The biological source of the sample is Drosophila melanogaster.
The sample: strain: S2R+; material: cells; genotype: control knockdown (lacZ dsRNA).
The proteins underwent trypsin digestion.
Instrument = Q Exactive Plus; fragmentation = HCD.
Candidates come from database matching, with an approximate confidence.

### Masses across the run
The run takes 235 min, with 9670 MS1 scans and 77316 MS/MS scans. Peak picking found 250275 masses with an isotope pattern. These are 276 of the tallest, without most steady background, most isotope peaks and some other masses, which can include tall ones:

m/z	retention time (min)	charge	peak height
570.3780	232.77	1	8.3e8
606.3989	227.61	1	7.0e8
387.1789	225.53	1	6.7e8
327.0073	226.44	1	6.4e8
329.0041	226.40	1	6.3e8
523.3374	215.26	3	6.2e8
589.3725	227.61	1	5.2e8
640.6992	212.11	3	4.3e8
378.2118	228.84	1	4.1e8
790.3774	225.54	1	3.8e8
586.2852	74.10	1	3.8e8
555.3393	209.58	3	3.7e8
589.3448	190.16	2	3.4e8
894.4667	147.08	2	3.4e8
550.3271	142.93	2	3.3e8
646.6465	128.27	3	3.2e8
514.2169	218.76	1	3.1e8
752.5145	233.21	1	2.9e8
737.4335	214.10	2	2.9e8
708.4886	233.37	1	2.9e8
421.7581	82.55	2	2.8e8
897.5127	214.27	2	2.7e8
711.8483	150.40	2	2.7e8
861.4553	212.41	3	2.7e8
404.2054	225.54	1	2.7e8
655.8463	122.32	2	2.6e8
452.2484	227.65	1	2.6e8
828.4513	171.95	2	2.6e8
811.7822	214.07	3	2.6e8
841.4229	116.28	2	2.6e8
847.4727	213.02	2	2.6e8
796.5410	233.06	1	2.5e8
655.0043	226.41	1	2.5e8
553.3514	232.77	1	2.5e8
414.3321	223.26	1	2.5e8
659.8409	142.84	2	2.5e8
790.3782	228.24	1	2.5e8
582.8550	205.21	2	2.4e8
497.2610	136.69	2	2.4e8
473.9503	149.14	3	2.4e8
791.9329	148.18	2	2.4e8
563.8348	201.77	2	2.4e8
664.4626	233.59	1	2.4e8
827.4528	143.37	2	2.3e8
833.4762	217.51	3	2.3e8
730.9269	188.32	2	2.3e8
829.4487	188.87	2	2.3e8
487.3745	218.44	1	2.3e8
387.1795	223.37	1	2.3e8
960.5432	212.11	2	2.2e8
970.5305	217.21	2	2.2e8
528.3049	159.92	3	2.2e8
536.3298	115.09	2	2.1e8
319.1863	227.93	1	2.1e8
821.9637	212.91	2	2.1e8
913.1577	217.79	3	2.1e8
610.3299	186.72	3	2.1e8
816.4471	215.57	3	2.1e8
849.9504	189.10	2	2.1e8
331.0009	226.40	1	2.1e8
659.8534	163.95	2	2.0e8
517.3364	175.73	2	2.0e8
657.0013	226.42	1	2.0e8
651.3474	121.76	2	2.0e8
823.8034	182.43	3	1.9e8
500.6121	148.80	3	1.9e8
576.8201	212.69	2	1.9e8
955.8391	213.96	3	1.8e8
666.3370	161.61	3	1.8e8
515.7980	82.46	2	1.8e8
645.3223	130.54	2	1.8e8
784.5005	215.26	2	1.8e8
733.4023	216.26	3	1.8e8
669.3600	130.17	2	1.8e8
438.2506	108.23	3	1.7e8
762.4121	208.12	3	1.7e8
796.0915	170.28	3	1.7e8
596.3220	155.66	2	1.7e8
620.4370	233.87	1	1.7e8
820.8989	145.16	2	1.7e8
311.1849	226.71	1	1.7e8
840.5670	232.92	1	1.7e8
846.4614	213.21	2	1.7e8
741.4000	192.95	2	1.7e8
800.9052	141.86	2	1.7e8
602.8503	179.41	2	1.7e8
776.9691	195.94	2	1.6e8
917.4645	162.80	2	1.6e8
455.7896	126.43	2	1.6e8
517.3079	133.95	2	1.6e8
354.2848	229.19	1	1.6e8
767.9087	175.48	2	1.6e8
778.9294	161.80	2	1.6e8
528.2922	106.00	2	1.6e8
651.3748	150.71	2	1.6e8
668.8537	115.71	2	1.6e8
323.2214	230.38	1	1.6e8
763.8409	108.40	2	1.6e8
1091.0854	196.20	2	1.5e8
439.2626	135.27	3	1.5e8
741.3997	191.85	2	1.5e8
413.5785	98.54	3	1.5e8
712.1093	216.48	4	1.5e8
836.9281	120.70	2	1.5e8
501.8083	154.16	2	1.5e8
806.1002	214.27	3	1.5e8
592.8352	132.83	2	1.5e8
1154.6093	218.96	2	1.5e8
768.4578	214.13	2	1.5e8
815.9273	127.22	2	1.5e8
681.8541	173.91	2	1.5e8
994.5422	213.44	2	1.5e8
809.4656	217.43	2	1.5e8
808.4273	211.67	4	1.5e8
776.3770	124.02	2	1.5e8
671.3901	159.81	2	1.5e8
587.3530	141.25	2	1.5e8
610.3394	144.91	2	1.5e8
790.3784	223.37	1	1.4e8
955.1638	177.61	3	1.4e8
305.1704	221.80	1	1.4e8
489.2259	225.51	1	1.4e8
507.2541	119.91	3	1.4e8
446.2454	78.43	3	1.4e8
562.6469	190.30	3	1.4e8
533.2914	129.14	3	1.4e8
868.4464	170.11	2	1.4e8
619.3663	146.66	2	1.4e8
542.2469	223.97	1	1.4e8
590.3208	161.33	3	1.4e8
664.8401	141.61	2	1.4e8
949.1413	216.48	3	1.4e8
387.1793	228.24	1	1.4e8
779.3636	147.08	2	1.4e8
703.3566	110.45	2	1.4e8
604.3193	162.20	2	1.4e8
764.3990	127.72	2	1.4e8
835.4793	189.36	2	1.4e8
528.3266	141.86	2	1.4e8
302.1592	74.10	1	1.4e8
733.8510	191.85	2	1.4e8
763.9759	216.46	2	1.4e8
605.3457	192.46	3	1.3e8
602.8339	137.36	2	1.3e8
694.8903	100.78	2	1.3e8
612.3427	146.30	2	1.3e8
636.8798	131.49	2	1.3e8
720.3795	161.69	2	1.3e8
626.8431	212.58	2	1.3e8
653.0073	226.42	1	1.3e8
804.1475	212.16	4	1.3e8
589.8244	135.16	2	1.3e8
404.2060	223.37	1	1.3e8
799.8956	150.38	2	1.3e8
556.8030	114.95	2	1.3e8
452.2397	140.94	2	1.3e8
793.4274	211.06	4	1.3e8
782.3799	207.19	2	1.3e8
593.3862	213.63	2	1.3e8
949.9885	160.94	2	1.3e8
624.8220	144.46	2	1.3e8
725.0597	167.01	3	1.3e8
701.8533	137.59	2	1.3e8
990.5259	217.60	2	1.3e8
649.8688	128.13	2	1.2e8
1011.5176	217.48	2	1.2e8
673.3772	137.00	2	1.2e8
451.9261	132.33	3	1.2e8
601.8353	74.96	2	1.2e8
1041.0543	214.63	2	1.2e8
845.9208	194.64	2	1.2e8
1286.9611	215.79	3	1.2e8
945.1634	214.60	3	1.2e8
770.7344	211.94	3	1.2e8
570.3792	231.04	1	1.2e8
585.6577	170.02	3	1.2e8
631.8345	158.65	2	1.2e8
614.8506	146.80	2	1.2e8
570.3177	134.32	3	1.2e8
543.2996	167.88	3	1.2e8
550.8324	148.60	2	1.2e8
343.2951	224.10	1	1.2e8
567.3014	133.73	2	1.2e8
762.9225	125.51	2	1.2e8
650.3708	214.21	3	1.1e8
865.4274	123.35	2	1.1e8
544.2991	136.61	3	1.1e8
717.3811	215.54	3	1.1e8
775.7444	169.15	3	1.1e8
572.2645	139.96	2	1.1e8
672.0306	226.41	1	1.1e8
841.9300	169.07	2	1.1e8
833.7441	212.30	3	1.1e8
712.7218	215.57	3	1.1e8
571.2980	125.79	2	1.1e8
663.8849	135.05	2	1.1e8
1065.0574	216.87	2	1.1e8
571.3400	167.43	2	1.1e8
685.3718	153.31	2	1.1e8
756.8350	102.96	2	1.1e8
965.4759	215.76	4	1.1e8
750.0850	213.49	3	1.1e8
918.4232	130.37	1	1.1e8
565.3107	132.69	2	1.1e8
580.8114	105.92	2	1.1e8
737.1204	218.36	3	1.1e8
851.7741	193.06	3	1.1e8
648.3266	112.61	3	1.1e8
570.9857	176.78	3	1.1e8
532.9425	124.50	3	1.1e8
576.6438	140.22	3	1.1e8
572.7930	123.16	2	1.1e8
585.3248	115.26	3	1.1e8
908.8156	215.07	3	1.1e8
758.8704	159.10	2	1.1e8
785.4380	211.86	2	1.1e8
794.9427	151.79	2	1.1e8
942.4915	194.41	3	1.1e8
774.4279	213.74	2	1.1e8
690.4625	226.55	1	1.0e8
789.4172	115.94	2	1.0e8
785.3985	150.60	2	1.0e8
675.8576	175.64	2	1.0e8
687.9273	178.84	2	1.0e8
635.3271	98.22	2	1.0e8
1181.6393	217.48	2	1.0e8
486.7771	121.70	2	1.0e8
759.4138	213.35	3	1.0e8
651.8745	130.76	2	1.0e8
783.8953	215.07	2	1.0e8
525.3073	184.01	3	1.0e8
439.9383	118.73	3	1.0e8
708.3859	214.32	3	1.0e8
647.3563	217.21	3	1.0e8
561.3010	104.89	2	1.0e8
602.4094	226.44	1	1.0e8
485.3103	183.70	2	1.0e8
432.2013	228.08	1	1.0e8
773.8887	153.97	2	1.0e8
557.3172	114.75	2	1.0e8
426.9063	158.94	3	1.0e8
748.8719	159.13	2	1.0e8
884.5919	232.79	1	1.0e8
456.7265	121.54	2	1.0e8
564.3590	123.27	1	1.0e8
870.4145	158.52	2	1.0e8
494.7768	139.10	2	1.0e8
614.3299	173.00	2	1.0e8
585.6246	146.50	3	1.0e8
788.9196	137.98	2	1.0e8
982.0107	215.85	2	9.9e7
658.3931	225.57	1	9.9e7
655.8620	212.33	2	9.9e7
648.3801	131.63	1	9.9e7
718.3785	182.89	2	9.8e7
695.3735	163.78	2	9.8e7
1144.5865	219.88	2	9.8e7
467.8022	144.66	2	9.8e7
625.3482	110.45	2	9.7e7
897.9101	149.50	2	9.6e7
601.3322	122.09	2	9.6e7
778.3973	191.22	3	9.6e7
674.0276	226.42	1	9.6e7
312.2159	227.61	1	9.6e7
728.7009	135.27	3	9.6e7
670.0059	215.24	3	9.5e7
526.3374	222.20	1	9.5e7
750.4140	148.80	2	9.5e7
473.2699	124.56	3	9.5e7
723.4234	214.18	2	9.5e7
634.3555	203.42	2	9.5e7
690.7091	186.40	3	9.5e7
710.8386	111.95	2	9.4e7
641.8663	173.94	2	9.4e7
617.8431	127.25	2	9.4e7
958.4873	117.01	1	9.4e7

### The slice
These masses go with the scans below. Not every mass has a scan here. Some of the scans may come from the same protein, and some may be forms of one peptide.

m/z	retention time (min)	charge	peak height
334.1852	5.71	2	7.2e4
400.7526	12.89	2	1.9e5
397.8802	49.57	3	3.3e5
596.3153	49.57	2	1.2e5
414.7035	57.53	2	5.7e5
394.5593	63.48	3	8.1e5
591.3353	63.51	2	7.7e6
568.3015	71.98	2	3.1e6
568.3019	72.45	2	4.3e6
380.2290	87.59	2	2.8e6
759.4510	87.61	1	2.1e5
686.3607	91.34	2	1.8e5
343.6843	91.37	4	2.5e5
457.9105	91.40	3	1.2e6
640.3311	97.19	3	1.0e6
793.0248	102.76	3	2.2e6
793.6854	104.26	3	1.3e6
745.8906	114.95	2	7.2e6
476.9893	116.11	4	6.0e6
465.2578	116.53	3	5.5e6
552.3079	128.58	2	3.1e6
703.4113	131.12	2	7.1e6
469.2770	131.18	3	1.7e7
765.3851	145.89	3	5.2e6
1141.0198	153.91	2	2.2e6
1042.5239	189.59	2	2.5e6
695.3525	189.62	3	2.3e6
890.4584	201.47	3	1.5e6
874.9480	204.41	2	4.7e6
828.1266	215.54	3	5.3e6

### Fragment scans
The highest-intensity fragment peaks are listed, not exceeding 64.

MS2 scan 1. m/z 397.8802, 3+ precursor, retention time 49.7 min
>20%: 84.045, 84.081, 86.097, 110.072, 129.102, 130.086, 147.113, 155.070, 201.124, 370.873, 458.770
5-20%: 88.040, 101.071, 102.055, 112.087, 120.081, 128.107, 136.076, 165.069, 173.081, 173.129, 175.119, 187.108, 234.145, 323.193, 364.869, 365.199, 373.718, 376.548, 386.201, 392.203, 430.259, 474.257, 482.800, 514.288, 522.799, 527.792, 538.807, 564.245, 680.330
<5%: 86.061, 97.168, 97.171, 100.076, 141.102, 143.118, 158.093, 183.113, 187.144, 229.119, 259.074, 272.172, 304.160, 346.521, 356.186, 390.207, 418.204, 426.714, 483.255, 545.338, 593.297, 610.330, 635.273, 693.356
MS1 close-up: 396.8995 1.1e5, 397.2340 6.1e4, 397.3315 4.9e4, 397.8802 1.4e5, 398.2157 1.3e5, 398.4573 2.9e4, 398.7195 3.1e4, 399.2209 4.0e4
Fragment assignments: immonium L/I (86.097), y8++ (458.770), immonium Q-NH3 (84.045), y1 (175.119), y6++ (373.718), y7++ (430.259), y9-NH3++ (514.288), y9++ (522.799), parent-CH4SO+++ (376.548), parent-NH3+++ (392.203), int GLTN (386.201), immonium R-NH3 (112.087), y5++ (323.193), immonium Q (101.071), y1-NH3 (158.093), b5-CH4SO (483.255), b2-NH3 (259.074)
Likeliest peptide: M(ox)QGLTNSLRR (90%)
Source protein: leucine--tRNA ligase (LeuRS-m, Q9VZ82)

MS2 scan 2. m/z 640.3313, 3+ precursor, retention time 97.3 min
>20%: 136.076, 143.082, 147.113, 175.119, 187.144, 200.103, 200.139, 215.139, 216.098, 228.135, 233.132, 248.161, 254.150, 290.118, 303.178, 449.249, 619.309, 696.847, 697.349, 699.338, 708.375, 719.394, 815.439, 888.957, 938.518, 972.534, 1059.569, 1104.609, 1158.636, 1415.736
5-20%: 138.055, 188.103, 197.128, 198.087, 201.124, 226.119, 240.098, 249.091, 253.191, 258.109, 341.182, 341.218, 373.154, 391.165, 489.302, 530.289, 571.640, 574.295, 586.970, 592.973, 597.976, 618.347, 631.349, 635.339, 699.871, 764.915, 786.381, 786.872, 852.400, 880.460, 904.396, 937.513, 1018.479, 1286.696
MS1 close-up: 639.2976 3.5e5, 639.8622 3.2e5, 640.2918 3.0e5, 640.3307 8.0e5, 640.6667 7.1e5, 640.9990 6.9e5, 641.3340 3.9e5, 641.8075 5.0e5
Fragment assignments: none made
Likeliest peptide: unassigned

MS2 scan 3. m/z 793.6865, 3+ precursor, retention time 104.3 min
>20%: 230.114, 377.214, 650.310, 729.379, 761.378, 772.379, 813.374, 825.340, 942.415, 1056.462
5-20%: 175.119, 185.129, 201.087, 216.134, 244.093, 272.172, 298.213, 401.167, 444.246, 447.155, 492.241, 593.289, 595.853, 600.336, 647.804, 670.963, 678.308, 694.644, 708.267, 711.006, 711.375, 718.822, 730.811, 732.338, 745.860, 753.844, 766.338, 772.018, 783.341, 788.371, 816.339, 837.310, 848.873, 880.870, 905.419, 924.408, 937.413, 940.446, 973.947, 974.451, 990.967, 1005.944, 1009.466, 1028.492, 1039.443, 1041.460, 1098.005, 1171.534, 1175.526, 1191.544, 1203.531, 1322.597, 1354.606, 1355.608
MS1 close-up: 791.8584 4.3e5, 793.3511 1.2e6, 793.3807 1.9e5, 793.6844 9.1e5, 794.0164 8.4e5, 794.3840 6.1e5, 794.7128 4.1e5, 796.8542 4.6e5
Fragment assignments: y6 (650.310), y7 (813.374), b7 (729.379), y8 (942.415), y14++ (825.340), y9 (1056.462), y3 (377.214), y5 (593.289), b2 (216.134), b6 (600.336), parent-CH4SO+++ (772.018), b14++ (783.341), y4 (492.241), y1 (175.119), b10 (1028.492), b11 (1175.526), y10 (1203.531), y8-H2O (924.408), int PSDM(ox)FN (708.267), int PSDM(ox) (447.155), int NE (244.093), int N(deam)GVE (401.167), b12 (1322.597), b4 (444.246), b13++ (718.822), b7-H2O (711.375), y14-H2O++ (816.339), y9-NH3 (1039.443)
Likeliest peptide: SKLN(deam)GVEPSDM(ox)FNEYGTDTTR selected as M+1 (90%)
Source protein: leucine--tRNA ligase (LeuRS-m, Q9VZ82)

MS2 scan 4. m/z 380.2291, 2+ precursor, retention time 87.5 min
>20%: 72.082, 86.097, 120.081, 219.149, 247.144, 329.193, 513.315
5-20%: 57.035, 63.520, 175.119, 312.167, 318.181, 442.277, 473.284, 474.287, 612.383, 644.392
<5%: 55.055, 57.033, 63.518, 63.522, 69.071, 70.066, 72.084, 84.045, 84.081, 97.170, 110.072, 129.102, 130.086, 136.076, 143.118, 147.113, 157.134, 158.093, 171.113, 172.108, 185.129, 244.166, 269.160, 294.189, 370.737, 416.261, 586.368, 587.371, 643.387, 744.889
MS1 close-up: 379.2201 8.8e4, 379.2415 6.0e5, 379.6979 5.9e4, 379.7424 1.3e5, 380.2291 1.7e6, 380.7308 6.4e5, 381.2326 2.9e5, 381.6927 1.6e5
Fragment assignments: y5 (513.315), a2 (219.149), immonium F (120.081), immonium L/I (86.097), immonium V (72.082), y3 (329.193), b2 (247.144), b3 (318.181), y3-NH3 (312.167), y4 (442.277), y1 (175.119), y6 (612.383), immonium P (70.066), int VA (171.113), int AI-CO (157.134), int VA-CO (143.118), int AI (185.129), y1-NH3 (158.093)
Likeliest peptide: FVAIPGR (99%)
Source protein: leucine--tRNA ligase (LeuRS-m, Q9VZ82)

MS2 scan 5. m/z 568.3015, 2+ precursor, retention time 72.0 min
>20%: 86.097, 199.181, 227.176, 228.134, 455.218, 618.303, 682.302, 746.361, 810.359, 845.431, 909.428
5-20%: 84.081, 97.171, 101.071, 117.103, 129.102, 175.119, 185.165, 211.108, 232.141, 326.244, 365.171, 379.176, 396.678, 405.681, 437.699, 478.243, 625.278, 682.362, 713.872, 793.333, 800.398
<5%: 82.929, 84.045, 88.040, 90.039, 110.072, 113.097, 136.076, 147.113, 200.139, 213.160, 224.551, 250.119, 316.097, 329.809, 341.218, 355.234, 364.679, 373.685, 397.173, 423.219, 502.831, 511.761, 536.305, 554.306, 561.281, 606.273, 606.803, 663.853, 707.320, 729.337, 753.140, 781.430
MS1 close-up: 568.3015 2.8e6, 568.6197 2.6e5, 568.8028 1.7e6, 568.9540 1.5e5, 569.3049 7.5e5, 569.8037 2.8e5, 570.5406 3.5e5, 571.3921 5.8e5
Fragment assignments: b2 (227.176), a2 (199.181), y6 (682.302), immonium L/I (86.097), y7 (810.359), y8 (909.428), y7-CH4SO (746.361), y8++ (455.218), y6-CH4SO (618.303), int VQ (228.134), y8-CH4SO (845.431), b3 (326.244), y7++ (405.681), y2 (232.141), y3 (379.176), int LV-CO (185.165), y4 (478.243), immonium Q (101.071), y7-NH3 (793.333), y1 (175.119), y5 (625.278), y7-NH3++ (397.173), int LV (213.160), y9++ (511.761), int LVQ (341.218), y8-CH4SO++ (423.219), parent-CH4SO++ (536.305), immonium Q-NH3 (84.045), y5-CH4SO (561.281), y7-CH4SO++ (373.685), int VQ-CO (200.139)
Likeliest peptide: LLVQGM(ox)VM(ox)GR (99%)
Source protein: leucine--tRNA ligase (LeuRS-m, Q9VZ82)

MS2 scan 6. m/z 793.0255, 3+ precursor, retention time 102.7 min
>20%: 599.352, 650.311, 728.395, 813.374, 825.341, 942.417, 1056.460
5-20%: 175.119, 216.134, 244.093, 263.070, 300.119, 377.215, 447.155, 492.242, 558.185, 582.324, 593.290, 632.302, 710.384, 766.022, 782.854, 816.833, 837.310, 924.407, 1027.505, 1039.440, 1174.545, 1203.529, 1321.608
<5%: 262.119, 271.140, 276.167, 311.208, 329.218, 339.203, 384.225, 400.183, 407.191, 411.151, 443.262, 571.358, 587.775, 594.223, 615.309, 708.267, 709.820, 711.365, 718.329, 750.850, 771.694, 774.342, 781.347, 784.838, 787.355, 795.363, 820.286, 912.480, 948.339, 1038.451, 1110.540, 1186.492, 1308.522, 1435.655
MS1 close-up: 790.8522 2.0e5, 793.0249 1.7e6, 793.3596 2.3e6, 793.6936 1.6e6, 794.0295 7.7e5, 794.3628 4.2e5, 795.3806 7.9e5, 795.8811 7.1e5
Fragment assignments: y6 (650.311), y7 (813.374), b7 (728.395), y9 (1056.460), y8 (942.417), y14++ (825.341), b6 (599.352), y3 (377.215), b10 (1027.505), y5 (593.290), y10 (1203.529), b11 (1174.545), y8-H2O (924.407), b2 (216.134), y4 (492.242), y14-NH3++ (816.833), b14++ (782.854), b7-H2O (710.384), y9-NH3 (1039.440), y1 (175.119), int PSDM(ox) (447.155), int NE (244.093), y6-H2O (632.302), b6-NH3 (582.324), int DM(ox) (263.070), b12 (1321.608), int PSD (300.119), y10-NH3 (1186.492), b7-NH3 (711.365), b3 (329.218), int NGV (271.140), int FN (262.119), int PSDM(ox)FN (708.267), int PSDM(ox)F (594.223), parent-CH4SO+++ (771.694), b3-H2O (311.208), b4 (443.262), y7-H2O (795.363), y2 (276.167), parent-NH3+++ (787.355), b9 (912.480), b11++ (587.775), int LNGV (384.225), y9-H2O (1038.451), b13-NH3++ (709.820), b11-CH4SO (1110.540), b14-NH3++ (774.342), int NGVE (400.183), b13 (1435.655), a6 (571.358), b13++ (718.329), y7++ (407.191)
Likeliest peptide: SKLNGVEPSDM(ox)FNEYGTDTTR (99%)
Source protein: leucine--tRNA ligase (LeuRS-m, Q9VZ82)

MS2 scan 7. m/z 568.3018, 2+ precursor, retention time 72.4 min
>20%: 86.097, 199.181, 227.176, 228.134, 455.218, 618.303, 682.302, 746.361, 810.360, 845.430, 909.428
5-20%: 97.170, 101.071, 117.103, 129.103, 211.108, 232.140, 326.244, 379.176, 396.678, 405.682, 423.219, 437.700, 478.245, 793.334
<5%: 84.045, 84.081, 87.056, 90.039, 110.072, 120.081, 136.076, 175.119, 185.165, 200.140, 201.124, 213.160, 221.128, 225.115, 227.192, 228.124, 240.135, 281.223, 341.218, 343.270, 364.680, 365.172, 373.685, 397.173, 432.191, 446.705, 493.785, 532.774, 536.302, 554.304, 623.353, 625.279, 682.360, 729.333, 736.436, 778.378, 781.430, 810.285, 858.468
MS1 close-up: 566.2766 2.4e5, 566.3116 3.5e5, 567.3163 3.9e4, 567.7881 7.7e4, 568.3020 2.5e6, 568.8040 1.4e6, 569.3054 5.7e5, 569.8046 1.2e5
The same precursor as scan 5 and at about the same time. The peaks in common include that scan's y3, y4, y5, y6, y7, y7++, y8 and y8++.
Fragment assignments: b2 (227.176), a2 (199.181), y6 (682.302), immonium L/I (86.097), y7 (810.360), y8++ (455.218), y8 (909.428), y7-CH4SO (746.361), y6-CH4SO (618.303), y8-CH4SO (845.430), int VQ (228.134), y7++ (405.682), b3 (326.244), y4 (478.245), y2 (232.140), y3 (379.176), immonium Q (101.071), y8-CH4SO++ (423.219), y7-NH3 (793.334), int LV (213.160), int LV-CO (185.165), y7-NH3++ (397.173), y1 (175.119), parent-CH4SO++ (536.302), int LVQ (341.218), y5 (625.279), immonium Q-NH3 (84.045), int VQ-CO (200.140), y8-NH3++ (446.705), y7-CH4SO++ (373.685), int VQGM(ox) (432.191)
Likeliest peptide: LLVQGM(ox)VM(ox)GR (99%)
Source protein: leucine--tRNA ligase (LeuRS-m, Q9VZ82)

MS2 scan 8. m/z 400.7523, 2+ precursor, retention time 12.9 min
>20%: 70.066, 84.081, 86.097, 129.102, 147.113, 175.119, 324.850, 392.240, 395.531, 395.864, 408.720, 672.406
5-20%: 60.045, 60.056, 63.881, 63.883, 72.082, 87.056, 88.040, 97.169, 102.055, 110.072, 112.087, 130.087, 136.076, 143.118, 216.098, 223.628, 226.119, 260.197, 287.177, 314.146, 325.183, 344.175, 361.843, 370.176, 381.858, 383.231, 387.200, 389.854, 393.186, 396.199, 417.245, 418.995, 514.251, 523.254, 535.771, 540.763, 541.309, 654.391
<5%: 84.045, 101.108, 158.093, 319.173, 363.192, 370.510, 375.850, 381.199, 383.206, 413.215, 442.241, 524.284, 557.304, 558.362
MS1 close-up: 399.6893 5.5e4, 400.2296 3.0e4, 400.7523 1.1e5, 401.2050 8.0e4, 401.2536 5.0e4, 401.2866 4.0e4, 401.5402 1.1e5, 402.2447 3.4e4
Fragment assignments: immonium K-NH3 (84.081), y1-H2O (129.102), y1 (147.113), immonium L/I (86.097), parent-NH3++ (392.240), y6 (672.406), y1-NH3 (130.087), y2 (260.197), immonium N (87.056), immonium V (72.082), b5 (541.309), int NQA (314.146), b6 (654.391), b2-NH3 (226.119), b5-NH3 (524.284), a1 (101.108), immonium Q-NH3 (84.045), int NQAV (413.215), y5 (558.362), b4 (442.241)
Likeliest peptide: KNQAVLK (99%)
Source protein: leucine--tRNA ligase (LeuRS-m, Q9VZ82)

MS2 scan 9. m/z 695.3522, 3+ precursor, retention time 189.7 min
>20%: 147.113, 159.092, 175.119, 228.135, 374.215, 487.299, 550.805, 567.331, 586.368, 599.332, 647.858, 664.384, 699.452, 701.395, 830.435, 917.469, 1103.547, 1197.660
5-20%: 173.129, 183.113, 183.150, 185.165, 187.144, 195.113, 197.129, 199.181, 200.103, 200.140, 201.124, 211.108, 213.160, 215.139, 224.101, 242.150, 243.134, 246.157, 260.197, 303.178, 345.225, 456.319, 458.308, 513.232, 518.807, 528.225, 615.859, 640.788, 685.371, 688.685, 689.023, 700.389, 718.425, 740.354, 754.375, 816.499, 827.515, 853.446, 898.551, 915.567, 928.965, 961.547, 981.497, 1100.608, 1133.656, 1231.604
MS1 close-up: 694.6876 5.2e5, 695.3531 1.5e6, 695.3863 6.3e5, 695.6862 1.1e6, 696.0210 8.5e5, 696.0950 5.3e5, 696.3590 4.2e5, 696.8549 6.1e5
Fragment assignments: y8 (917.469), y5 (586.368), immonium W (159.092), y9 (1103.547), y1 (175.119), y3 (374.215), y6 (701.395), y4 (487.299), y7 (830.435), b2 (228.135), b7 (740.354), b9 (981.497), int PASQE (513.232), int EL-CO (215.139), int VL-CO (185.165), a2 (200.140), int AQ (200.103), int EL (243.134), int LQ (242.150), int VL (213.160), b2-NH3 (211.108), y16++ (928.965), b8 (853.446), y10 (1231.604), y2 (303.178)
Likeliest peptide: LNPASQELQWSEDVLAQR (99%)
Source protein: leucine--tRNA ligase (LeuRS-m, Q9VZ82)

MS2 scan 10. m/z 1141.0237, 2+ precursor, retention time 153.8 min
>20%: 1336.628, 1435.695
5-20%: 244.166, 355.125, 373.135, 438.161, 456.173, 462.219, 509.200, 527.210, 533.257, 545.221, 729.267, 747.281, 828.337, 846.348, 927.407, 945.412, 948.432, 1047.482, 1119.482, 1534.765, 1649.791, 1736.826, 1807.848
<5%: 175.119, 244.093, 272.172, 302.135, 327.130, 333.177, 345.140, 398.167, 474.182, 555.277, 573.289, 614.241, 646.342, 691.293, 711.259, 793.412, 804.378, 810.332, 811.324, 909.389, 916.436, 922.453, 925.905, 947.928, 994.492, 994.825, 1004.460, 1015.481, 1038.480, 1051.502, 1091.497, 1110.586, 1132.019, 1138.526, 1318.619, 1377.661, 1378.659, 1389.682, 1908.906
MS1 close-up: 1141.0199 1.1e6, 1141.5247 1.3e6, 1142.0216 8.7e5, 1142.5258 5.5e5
Fragment assignments: y12 (1336.628), y13 (1435.695), y16 (1736.826), b5-H2O (527.210), b8-H2O (828.337), b8 (846.348), y5 (533.257), b9-H2O (927.407), y15 (1649.791), y14 (1534.765), b4-H2O (456.173), b9 (945.412), b7 (747.281), b3 (373.135), b5 (545.221), b3-H2O (355.125), y4 (462.219), y17 (1807.848), b7-H2O (729.267), y7 (793.412), y6 (646.342), y12-H2O (1318.619), b6-H2O (614.241), b4 (474.182), int DQ (244.093), y8 (922.453), y10 (1138.526), y9 (1051.502), y18 (1908.906), int PTSEEF (691.293), a3 (345.140), parent-H2O++ (1132.019), y3 (333.177), int SDV (302.135)
Likeliest peptide: EDQTASDVVPTSEEFLAEDAK (99%)
Source protein: leucine--tRNA ligase (LeuRS-m, Q9VZ82)

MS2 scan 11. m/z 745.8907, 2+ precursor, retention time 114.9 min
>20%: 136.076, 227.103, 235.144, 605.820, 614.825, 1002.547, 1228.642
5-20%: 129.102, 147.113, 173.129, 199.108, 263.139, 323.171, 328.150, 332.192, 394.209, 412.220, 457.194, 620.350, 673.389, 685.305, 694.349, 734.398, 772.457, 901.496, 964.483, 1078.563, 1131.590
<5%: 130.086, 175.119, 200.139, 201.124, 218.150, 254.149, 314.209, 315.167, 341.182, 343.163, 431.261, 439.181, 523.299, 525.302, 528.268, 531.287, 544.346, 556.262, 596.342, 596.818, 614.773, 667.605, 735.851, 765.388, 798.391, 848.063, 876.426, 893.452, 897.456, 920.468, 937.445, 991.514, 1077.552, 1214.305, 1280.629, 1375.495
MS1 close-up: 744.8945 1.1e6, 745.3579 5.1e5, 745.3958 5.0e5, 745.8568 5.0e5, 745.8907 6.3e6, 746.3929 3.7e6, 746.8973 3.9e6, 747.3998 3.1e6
Fragment assignments: y11++ (614.825), a2 (235.144), y11 (1228.642), int PE (227.103), y9 (1002.547), y11-H2O++ (605.820), immonium Y (136.076), y7 (772.457), int PE-CO (199.108), y6 (673.389), b2 (263.139), y10 (1131.590), y3 (332.192), y8 (901.496), y1 (147.113), int PETEVE (685.305), int PETE (457.194), y1-H2O (129.102), int PET (328.150), y5 (544.346), y4 (431.261), y1-NH3 (130.086), y3-NH3 (315.167), y2-NH3 (201.124), int PETEV (556.262), y2 (218.150), y2-H2O (200.139)
Likeliest peptide: YVPETEVEIVNAK (99%)
Source protein: leucine--tRNA ligase (LeuRS-m, Q9VZ82)

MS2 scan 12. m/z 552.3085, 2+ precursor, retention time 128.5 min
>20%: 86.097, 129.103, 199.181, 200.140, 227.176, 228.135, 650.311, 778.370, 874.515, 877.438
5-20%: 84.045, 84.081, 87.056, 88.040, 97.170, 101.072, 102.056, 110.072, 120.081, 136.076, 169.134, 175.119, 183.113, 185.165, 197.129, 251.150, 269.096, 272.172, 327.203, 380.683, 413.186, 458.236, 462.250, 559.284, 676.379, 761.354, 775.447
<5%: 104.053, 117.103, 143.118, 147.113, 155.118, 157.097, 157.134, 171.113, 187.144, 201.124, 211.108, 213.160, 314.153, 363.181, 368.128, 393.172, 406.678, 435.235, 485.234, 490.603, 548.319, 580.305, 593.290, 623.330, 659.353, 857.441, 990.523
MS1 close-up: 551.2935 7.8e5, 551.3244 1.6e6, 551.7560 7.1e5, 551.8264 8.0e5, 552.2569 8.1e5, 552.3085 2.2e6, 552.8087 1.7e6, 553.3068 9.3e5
Relative to scan 5, the neutral mass is about 31.99 Da lighter. Shared peaks include that scan's b2 and y1. Shifted by that mass: scan 5's y5 to 593.290, y6 to 650.311, y7 to 778.370, y8 to 877.438.
Fragment assignments: immonium L/I (86.097), int VQ-CO (200.140), b2 (227.176), int VQ (228.135), y6 (650.311), a2 (199.181), y7 (778.370), y8 (877.438), y1 (175.119), immonium Q-NH3 (84.045), immonium Q (101.072), int LV-CO (185.165), y4 (462.250), y3 (363.181), int LV (213.160), y9 (990.523), y5 (593.290), immonium M (104.053)
Likeliest peptide: LLVQGMVMGR (99%)
Source protein: leucine--tRNA ligase (LeuRS-m, Q9VZ82)

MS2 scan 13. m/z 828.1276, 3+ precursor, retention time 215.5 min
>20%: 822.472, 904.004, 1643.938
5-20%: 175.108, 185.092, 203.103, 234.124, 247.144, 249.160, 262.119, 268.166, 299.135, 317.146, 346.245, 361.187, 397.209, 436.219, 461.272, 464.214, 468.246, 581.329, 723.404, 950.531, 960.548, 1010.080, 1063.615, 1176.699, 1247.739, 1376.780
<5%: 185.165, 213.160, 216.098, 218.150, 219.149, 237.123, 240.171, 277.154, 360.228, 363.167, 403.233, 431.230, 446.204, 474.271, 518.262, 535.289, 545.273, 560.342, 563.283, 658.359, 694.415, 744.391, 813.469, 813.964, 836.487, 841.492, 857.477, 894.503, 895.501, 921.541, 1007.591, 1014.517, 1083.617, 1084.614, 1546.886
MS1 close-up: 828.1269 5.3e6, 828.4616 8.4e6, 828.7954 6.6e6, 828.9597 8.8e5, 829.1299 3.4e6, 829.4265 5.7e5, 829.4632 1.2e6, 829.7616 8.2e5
Fragment assignments: y15++ (822.472), y16++ (904.004), y15 (1643.938), y9 (1063.615), b4 (464.214), y8 (950.531), y17++ (960.548), y12 (1376.780), int NF-CO (234.124), int NFV (361.187), b3 (317.146), y18++ (1010.080), int NF (262.119), a4 (436.219), y6 (723.404), b2 (203.103), y11 (1247.739), y10 (1176.699), b3-H2O (299.135), int PGIE (397.209), a2 (175.108), int PGIEA (468.246), int PGIEAI (581.329), b2-H2O (185.092), y4 (461.272), int FV (247.144), int LY-CO (249.160), y3 (346.245), int PGI (268.166), int FVL (360.228), y7 (836.487), y15-NH3++ (813.964), b5 (563.283), int NFVL (474.271), b4-H2O (446.204), int VL (213.160), y14 (1546.886), int TN (216.098), y5 (560.342), int TNF (363.167), b5-H2O (545.273), y19++ (1083.617), y2 (218.150), int VL-CO (185.165), y15-H2O++ (813.469), int FV-CO (219.149), int LY (277.154), int LYPG (431.230), a5 (535.289), b6-H2O (658.359)
Likeliest peptide: TTNFVLYPGIEAILNIYVDKAK (99%)
Source protein: leucine--tRNA ligase (LeuRS-m, Q9VZ82)

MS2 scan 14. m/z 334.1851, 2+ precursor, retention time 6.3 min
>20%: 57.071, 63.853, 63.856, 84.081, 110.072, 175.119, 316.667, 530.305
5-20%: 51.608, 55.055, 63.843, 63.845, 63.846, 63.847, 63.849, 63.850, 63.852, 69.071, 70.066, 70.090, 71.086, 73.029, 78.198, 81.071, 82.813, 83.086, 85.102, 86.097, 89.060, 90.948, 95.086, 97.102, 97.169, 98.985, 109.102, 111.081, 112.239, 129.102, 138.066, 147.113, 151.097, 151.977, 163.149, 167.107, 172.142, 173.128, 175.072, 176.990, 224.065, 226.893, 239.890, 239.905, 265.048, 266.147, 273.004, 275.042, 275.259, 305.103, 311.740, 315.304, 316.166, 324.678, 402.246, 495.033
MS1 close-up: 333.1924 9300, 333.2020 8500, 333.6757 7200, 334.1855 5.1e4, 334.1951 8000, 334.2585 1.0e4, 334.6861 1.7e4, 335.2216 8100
Fragment assignments: none made
Likeliest peptide: none found

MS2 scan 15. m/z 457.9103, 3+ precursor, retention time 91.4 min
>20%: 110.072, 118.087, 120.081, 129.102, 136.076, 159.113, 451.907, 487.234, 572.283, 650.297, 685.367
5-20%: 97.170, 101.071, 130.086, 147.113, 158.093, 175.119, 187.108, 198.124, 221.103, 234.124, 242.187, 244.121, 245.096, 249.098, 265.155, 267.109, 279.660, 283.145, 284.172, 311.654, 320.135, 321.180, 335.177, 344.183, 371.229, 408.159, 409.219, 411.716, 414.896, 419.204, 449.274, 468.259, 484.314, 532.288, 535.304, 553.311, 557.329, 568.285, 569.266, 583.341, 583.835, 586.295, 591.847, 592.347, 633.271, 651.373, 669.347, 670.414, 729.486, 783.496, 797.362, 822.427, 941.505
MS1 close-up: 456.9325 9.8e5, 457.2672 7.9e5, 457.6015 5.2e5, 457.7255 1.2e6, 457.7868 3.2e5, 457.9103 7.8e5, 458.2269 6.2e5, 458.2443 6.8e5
Fragment assignments: immonium H (110.072), immonium Y (136.076), y4 (572.283), y5 (685.367), parent-H2O+++ (451.907), y9++ (553.311), b2-H2O (249.098), y3 (409.219), b6-H2O++ (335.177), y6++ (411.716), y1 (175.119), y10+++ (414.896), b2 (267.109), y1-NH3 (158.093), y7++ (468.259), b4-H2O (419.204), y6 (822.427), b6++ (344.183), b6-H2O (669.347), b3-H2O (320.135), b5-H2O (532.288)
Likeliest peptide: EHAVLHLYYAR (99%)
Source protein: leucine--tRNA ligase (LeuRS-m, Q9VZ82)
Another precursor seems to contribute: SVIKELIQSSHK (3+, m/z 456.93): y1 (147.113), b2 (187.108), y2 (284.172), b5 (557.329), y5 (586.295), b6 (670.414), b7 (783.496), y8 (941.505)

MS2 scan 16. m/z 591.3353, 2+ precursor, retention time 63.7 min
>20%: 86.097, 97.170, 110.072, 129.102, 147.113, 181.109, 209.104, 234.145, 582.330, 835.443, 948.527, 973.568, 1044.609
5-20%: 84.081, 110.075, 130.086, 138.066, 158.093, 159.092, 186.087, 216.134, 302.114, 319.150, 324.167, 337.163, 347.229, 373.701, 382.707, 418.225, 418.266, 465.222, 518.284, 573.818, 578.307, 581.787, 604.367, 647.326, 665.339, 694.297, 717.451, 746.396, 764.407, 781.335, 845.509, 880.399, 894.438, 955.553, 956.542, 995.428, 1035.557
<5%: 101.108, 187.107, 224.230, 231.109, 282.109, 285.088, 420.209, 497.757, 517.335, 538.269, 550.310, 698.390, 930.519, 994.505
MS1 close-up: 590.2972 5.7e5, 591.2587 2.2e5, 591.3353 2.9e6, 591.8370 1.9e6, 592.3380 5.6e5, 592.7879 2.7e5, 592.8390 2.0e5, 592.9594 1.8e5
Fragment assignments: b2 (209.104), y2 (234.145), immonium H (110.072), b8 (835.443), immonium L/I (86.097), y9 (973.568), y1 (147.113), b9 (948.527), y1-H2O (129.102), y10 (1044.609), a2 (181.109), parent-H2O++ (582.330), b7-H2O++ (373.701), y3 (347.229), b8++ (418.225), y2-H2O (216.134), b7 (764.407), b3-H2O (319.150), y1-NH3 (130.086), immonium K-NH3 (84.081), y4 (418.266), y8 (845.509), b7++ (382.707), y9-NH3 (956.542), y6 (604.367), b5 (578.307), b6 (665.339), b6-H2O++ (324.167), y7 (717.451), b7-H2O (746.396), b10 (1035.557), b6-H2O (647.326), y9-H2O (955.553), b3 (337.163), b4 (465.222), b10++ (518.284), y5 (517.335), int SV (187.107), immonium K (101.108), a5 (550.310), b9-H2O (930.519)
Likeliest peptide: HAQQLSVAISK (99%)
Source protein: leucine--tRNA ligase (LeuRS-m, Q9VZ82)

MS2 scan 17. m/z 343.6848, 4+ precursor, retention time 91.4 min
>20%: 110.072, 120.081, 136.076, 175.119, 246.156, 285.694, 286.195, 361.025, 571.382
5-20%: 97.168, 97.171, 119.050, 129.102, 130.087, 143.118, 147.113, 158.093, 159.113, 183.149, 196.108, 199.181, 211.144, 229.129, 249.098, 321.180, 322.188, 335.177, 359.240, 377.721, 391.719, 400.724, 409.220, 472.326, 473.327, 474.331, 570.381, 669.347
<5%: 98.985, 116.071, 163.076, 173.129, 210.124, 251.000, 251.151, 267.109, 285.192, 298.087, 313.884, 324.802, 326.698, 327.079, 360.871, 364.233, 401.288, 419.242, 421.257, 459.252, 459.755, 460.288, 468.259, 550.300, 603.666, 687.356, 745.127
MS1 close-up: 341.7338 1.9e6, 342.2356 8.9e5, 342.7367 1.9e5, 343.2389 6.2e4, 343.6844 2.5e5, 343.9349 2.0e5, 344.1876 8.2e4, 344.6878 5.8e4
The same neutral mass as scan 15, in a different charge state and at about the same time. Shared peaks include that scan's b2, y1, y3 and y7++.
Fragment assignments: immonium Y (136.076), y2 (246.156), y1 (175.119), immonium H (110.072), b6-H2O++ (335.177), b7++ (400.724), b7-H2O++ (391.719), b6-H2O (669.347), b2-H2O (249.098), y3 (409.220), y2-NH3 (229.129), y1-NH3 (158.093), b2 (267.109), b6 (687.356), y7++ (468.259), int HAVL (421.257), int LHL (364.233), b5 (550.300)
Likeliest peptide: EHAVLHLYYAR (99%)
Source protein: leucine--tRNA ligase (LeuRS-m, Q9VZ82)

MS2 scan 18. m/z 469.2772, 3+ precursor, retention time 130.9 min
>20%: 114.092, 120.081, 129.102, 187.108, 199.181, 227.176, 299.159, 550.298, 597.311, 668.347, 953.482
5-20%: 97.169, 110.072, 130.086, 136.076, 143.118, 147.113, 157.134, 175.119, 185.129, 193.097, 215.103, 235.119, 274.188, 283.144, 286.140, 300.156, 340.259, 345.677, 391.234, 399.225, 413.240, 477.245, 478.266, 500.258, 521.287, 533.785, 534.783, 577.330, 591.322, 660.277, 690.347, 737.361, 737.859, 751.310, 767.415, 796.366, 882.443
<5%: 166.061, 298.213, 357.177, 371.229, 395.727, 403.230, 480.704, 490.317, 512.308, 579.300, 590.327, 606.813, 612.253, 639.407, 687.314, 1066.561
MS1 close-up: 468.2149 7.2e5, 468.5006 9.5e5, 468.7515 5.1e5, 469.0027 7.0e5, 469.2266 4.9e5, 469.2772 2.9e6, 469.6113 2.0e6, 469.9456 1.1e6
Fragment assignments: a2 (199.181), y5 (597.311), b2 (227.176), y6 (668.347), int DV-CO (187.108), y9 (953.482), y5++ (299.159), y8 (882.443), y1 (175.119), immonium H (110.072), int ADV (286.140), int LAD (300.156), b3 (340.259), y9++ (477.245), int ILAD (413.240), y7 (767.415), int DV (215.103), y10++ (533.785), int LA-CO (157.134), int LA (185.129), y4 (500.258), int LADV (399.225), y11++ (590.327), y5-H2O (579.300), int ADVA (357.177), int ILA (298.213), b6 (639.407), y10 (1066.561)
Likeliest peptide: LIILADVAPTSHR (99%)
Source protein: leucine--tRNA ligase (LeuRS-m, Q9VZ82)

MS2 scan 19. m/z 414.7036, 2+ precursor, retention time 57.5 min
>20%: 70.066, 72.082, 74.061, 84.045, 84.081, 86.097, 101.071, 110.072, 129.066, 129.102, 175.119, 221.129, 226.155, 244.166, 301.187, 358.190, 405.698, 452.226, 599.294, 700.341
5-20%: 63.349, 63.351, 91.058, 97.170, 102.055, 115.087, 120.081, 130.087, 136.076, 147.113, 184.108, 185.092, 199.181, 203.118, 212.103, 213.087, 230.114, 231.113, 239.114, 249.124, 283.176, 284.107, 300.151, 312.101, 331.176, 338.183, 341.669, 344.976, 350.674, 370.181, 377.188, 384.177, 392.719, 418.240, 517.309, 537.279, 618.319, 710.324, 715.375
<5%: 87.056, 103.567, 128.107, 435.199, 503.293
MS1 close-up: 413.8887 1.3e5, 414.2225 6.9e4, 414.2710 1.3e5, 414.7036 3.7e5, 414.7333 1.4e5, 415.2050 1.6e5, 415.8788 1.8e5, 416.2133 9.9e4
Fragment assignments: y3 (452.226), a2 (101.071), y4 (599.294), immonium T (74.061), b2 (129.066), y5 (700.341), y1 (175.119), parent-H2O++ (405.698), immonium F (120.081), y2 (338.183), y5-H2O++ (341.669), b3 (230.114), y4++ (300.151), immonium Y (136.076), y5++ (350.674), b3-H2O (212.103), immonium N (87.056), y3-NH3 (435.199)
Likeliest peptide: GATFNYR (99%)
Source protein: leucine--tRNA ligase (LeuRS-m, Q9VZ82)

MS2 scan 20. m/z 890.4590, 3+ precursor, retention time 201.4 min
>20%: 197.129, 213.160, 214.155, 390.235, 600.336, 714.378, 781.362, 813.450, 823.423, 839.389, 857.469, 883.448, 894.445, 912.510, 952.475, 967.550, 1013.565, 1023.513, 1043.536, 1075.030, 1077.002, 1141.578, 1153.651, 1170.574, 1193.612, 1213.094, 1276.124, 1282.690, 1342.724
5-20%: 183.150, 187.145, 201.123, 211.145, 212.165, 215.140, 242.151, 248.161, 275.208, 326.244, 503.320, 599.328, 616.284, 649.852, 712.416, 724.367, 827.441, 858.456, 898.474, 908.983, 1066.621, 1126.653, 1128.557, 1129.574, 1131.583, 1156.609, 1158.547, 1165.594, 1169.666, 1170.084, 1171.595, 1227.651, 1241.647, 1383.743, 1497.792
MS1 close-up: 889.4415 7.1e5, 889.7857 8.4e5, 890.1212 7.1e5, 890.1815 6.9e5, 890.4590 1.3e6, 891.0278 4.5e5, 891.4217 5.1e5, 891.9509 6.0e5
Fragment assignments: b10 (1023.513), b8 (839.389), y8 (967.550), y10 (1153.651), b11 (1170.574), b9 (952.475), y11 (1282.690), y23-NH3++ (1276.124), y3 (390.235), y2 (275.208), y12 (1383.743), y9 (1066.621), y21++ (1165.594), b2 (201.123), y15++ (858.456), y13 (1497.792), y4 (503.320), b7 (724.367)
Likeliest peptide: VTHSDALDIAFNTESVTSYLIDKK selected as M+2 (99%)
Source protein: leucine--tRNA ligase (LeuRS-m, Q9VZ82)

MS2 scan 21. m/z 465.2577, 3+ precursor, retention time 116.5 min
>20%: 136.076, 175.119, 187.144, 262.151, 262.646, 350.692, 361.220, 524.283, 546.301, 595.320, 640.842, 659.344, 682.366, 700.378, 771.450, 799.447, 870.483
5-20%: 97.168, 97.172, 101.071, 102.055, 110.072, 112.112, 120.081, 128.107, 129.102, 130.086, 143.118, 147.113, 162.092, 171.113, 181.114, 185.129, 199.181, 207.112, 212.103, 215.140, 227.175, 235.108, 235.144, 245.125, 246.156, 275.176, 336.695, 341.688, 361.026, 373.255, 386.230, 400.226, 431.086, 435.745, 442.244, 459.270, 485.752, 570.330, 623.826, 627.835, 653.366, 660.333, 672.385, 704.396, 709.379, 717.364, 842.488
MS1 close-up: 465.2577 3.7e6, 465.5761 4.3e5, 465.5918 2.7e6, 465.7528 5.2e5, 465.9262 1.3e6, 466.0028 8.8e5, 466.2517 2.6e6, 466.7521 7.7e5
Fragment assignments: none made
Likeliest peptide: no reliable match

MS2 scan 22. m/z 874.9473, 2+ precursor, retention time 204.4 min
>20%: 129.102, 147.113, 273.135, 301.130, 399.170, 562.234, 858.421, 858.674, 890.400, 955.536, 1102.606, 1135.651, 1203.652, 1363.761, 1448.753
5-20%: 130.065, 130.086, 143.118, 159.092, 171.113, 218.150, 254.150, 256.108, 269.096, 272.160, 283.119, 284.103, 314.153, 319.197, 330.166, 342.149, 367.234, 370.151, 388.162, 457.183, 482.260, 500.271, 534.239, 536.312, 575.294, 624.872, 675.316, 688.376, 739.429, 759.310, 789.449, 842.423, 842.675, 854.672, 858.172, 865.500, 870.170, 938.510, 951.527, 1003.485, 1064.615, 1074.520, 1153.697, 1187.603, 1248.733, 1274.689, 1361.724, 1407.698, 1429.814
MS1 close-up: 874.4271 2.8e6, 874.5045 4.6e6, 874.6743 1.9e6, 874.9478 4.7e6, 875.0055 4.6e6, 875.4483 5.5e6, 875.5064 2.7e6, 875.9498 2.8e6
Fragment assignments: y8 (955.536), a2 (273.135), b2 (301.130), y1-H2O (129.102), y9 (1102.606), y13 (1448.753), y10 (1203.652), y1 (147.113), y12 (1361.724), b2-NH3 (284.103), y4 (575.294), immonium W (159.092), y5 (688.376), y1-NH3 (130.086), y11 (1274.689), int GI (171.113), b3 (388.162), int GI-CO (143.118), b2-H2O (283.119), y8-NH3 (938.510), b3-H2O (370.151), b4-H2O (457.183)
Likeliest peptide: NWSSATFPGILNWQK (90%)
Source protein: leucine--tRNA ligase (LeuRS-m, Q9VZ82)

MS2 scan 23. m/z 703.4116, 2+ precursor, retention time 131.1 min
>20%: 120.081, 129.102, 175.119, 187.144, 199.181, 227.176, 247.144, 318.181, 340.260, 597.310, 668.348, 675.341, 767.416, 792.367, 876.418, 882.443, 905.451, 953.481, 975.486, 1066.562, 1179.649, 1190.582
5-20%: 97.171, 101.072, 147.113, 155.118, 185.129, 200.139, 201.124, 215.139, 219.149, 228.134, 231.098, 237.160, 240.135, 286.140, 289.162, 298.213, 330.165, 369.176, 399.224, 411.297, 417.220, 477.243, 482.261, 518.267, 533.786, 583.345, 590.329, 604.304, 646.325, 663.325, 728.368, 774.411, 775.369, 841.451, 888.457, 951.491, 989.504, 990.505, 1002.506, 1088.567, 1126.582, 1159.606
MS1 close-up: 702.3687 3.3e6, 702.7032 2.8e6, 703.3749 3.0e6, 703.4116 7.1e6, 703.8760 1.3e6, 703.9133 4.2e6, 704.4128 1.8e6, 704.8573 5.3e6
Same neutral mass as scan 18, in a different charge state and at about the same time. The peaks in common include scan 18's y6, y7, y8, y9, y9++, y10, y10++ and y11++.
Fragment assignments: b2 (227.176), y9 (953.481), y5 (597.310), y8 (882.443), y6 (668.348), a2 (199.181), b3 (340.260), y10 (1066.562), y7 (767.416), y1 (175.119), y11 (1179.649), y11++ (590.329), int IILA (411.297), int ADV (286.140), int ILA (298.213), y9++ (477.243), y10++ (533.786), int LADV (399.224), int LA (185.129)
Likeliest peptide: LIILADVAPTSHR (99%)
Source protein: leucine--tRNA ligase (LeuRS-m, Q9VZ82)

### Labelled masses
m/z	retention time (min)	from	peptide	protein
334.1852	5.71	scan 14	unlabelled	-
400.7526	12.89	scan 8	KNQAVLK	LeuRS-m
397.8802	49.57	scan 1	M(ox)QGLTNSLRR	LeuRS-m
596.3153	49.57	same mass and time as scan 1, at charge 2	M(ox)QGLTNSLRR	LeuRS-m
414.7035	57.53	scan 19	GATFNYR	LeuRS-m
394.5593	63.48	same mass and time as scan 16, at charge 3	HAQQLSVAISK	LeuRS-m
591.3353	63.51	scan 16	HAQQLSVAISK	LeuRS-m
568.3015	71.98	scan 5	LLVQGM(ox)VM(ox)GR	LeuRS-m
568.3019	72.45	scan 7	LLVQGM(ox)VM(ox)GR	LeuRS-m
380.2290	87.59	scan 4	FVAIPGR	LeuRS-m
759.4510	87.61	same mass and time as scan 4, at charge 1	FVAIPGR	LeuRS-m
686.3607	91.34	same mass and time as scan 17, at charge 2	EHAVLHLYYAR	LeuRS-m
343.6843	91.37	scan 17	EHAVLHLYYAR	LeuRS-m
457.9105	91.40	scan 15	EHAVLHLYYAR	LeuRS-m
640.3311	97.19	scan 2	unlabelled	-
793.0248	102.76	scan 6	SKLNGVEPSDM(ox)FNEYGTDTTR	LeuRS-m
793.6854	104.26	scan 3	SKLN(deam)GVEPSDM(ox)FNEYGTDTTR selected as M+1	LeuRS-m
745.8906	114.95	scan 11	YVPETEVEIVNAK	LeuRS-m
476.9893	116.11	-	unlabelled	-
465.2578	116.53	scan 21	unlabelled	-
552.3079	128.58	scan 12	LLVQGMVMGR	LeuRS-m
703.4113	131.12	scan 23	LIILADVAPTSHR	LeuRS-m
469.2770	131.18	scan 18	LIILADVAPTSHR	LeuRS-m
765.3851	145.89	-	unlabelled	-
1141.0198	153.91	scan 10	EDQTASDVVPTSEEFLAEDAK	LeuRS-m
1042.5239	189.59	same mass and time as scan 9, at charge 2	LNPASQELQWSEDVLAQR	LeuRS-m
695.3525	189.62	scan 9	LNPASQELQWSEDVLAQR	LeuRS-m
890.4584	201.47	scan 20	VTHSDALDIAFNTESVTSYLIDKK selected as M+2	LeuRS-m
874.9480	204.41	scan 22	NWSSATFPGILNWQK	LeuRS-m
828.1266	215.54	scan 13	TTNFVLYPGIEAILNIYVDKAK	LeuRS-m

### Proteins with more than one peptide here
- Scans 1, 3, 4, 5, 6, 7, 8, 9, 10, 11, 12, 13, 15, 16, 17, 18, 19, 20, 22 and 23: 15 peptides of leucine--tRNA ligase (LeuRS-m, Q9VZ82). These scans cover residues 504-514, 535-544, 554-573, 589-637, 651-671, 682-709, 747-771, 805-828 and 831-852 of its 869 residues.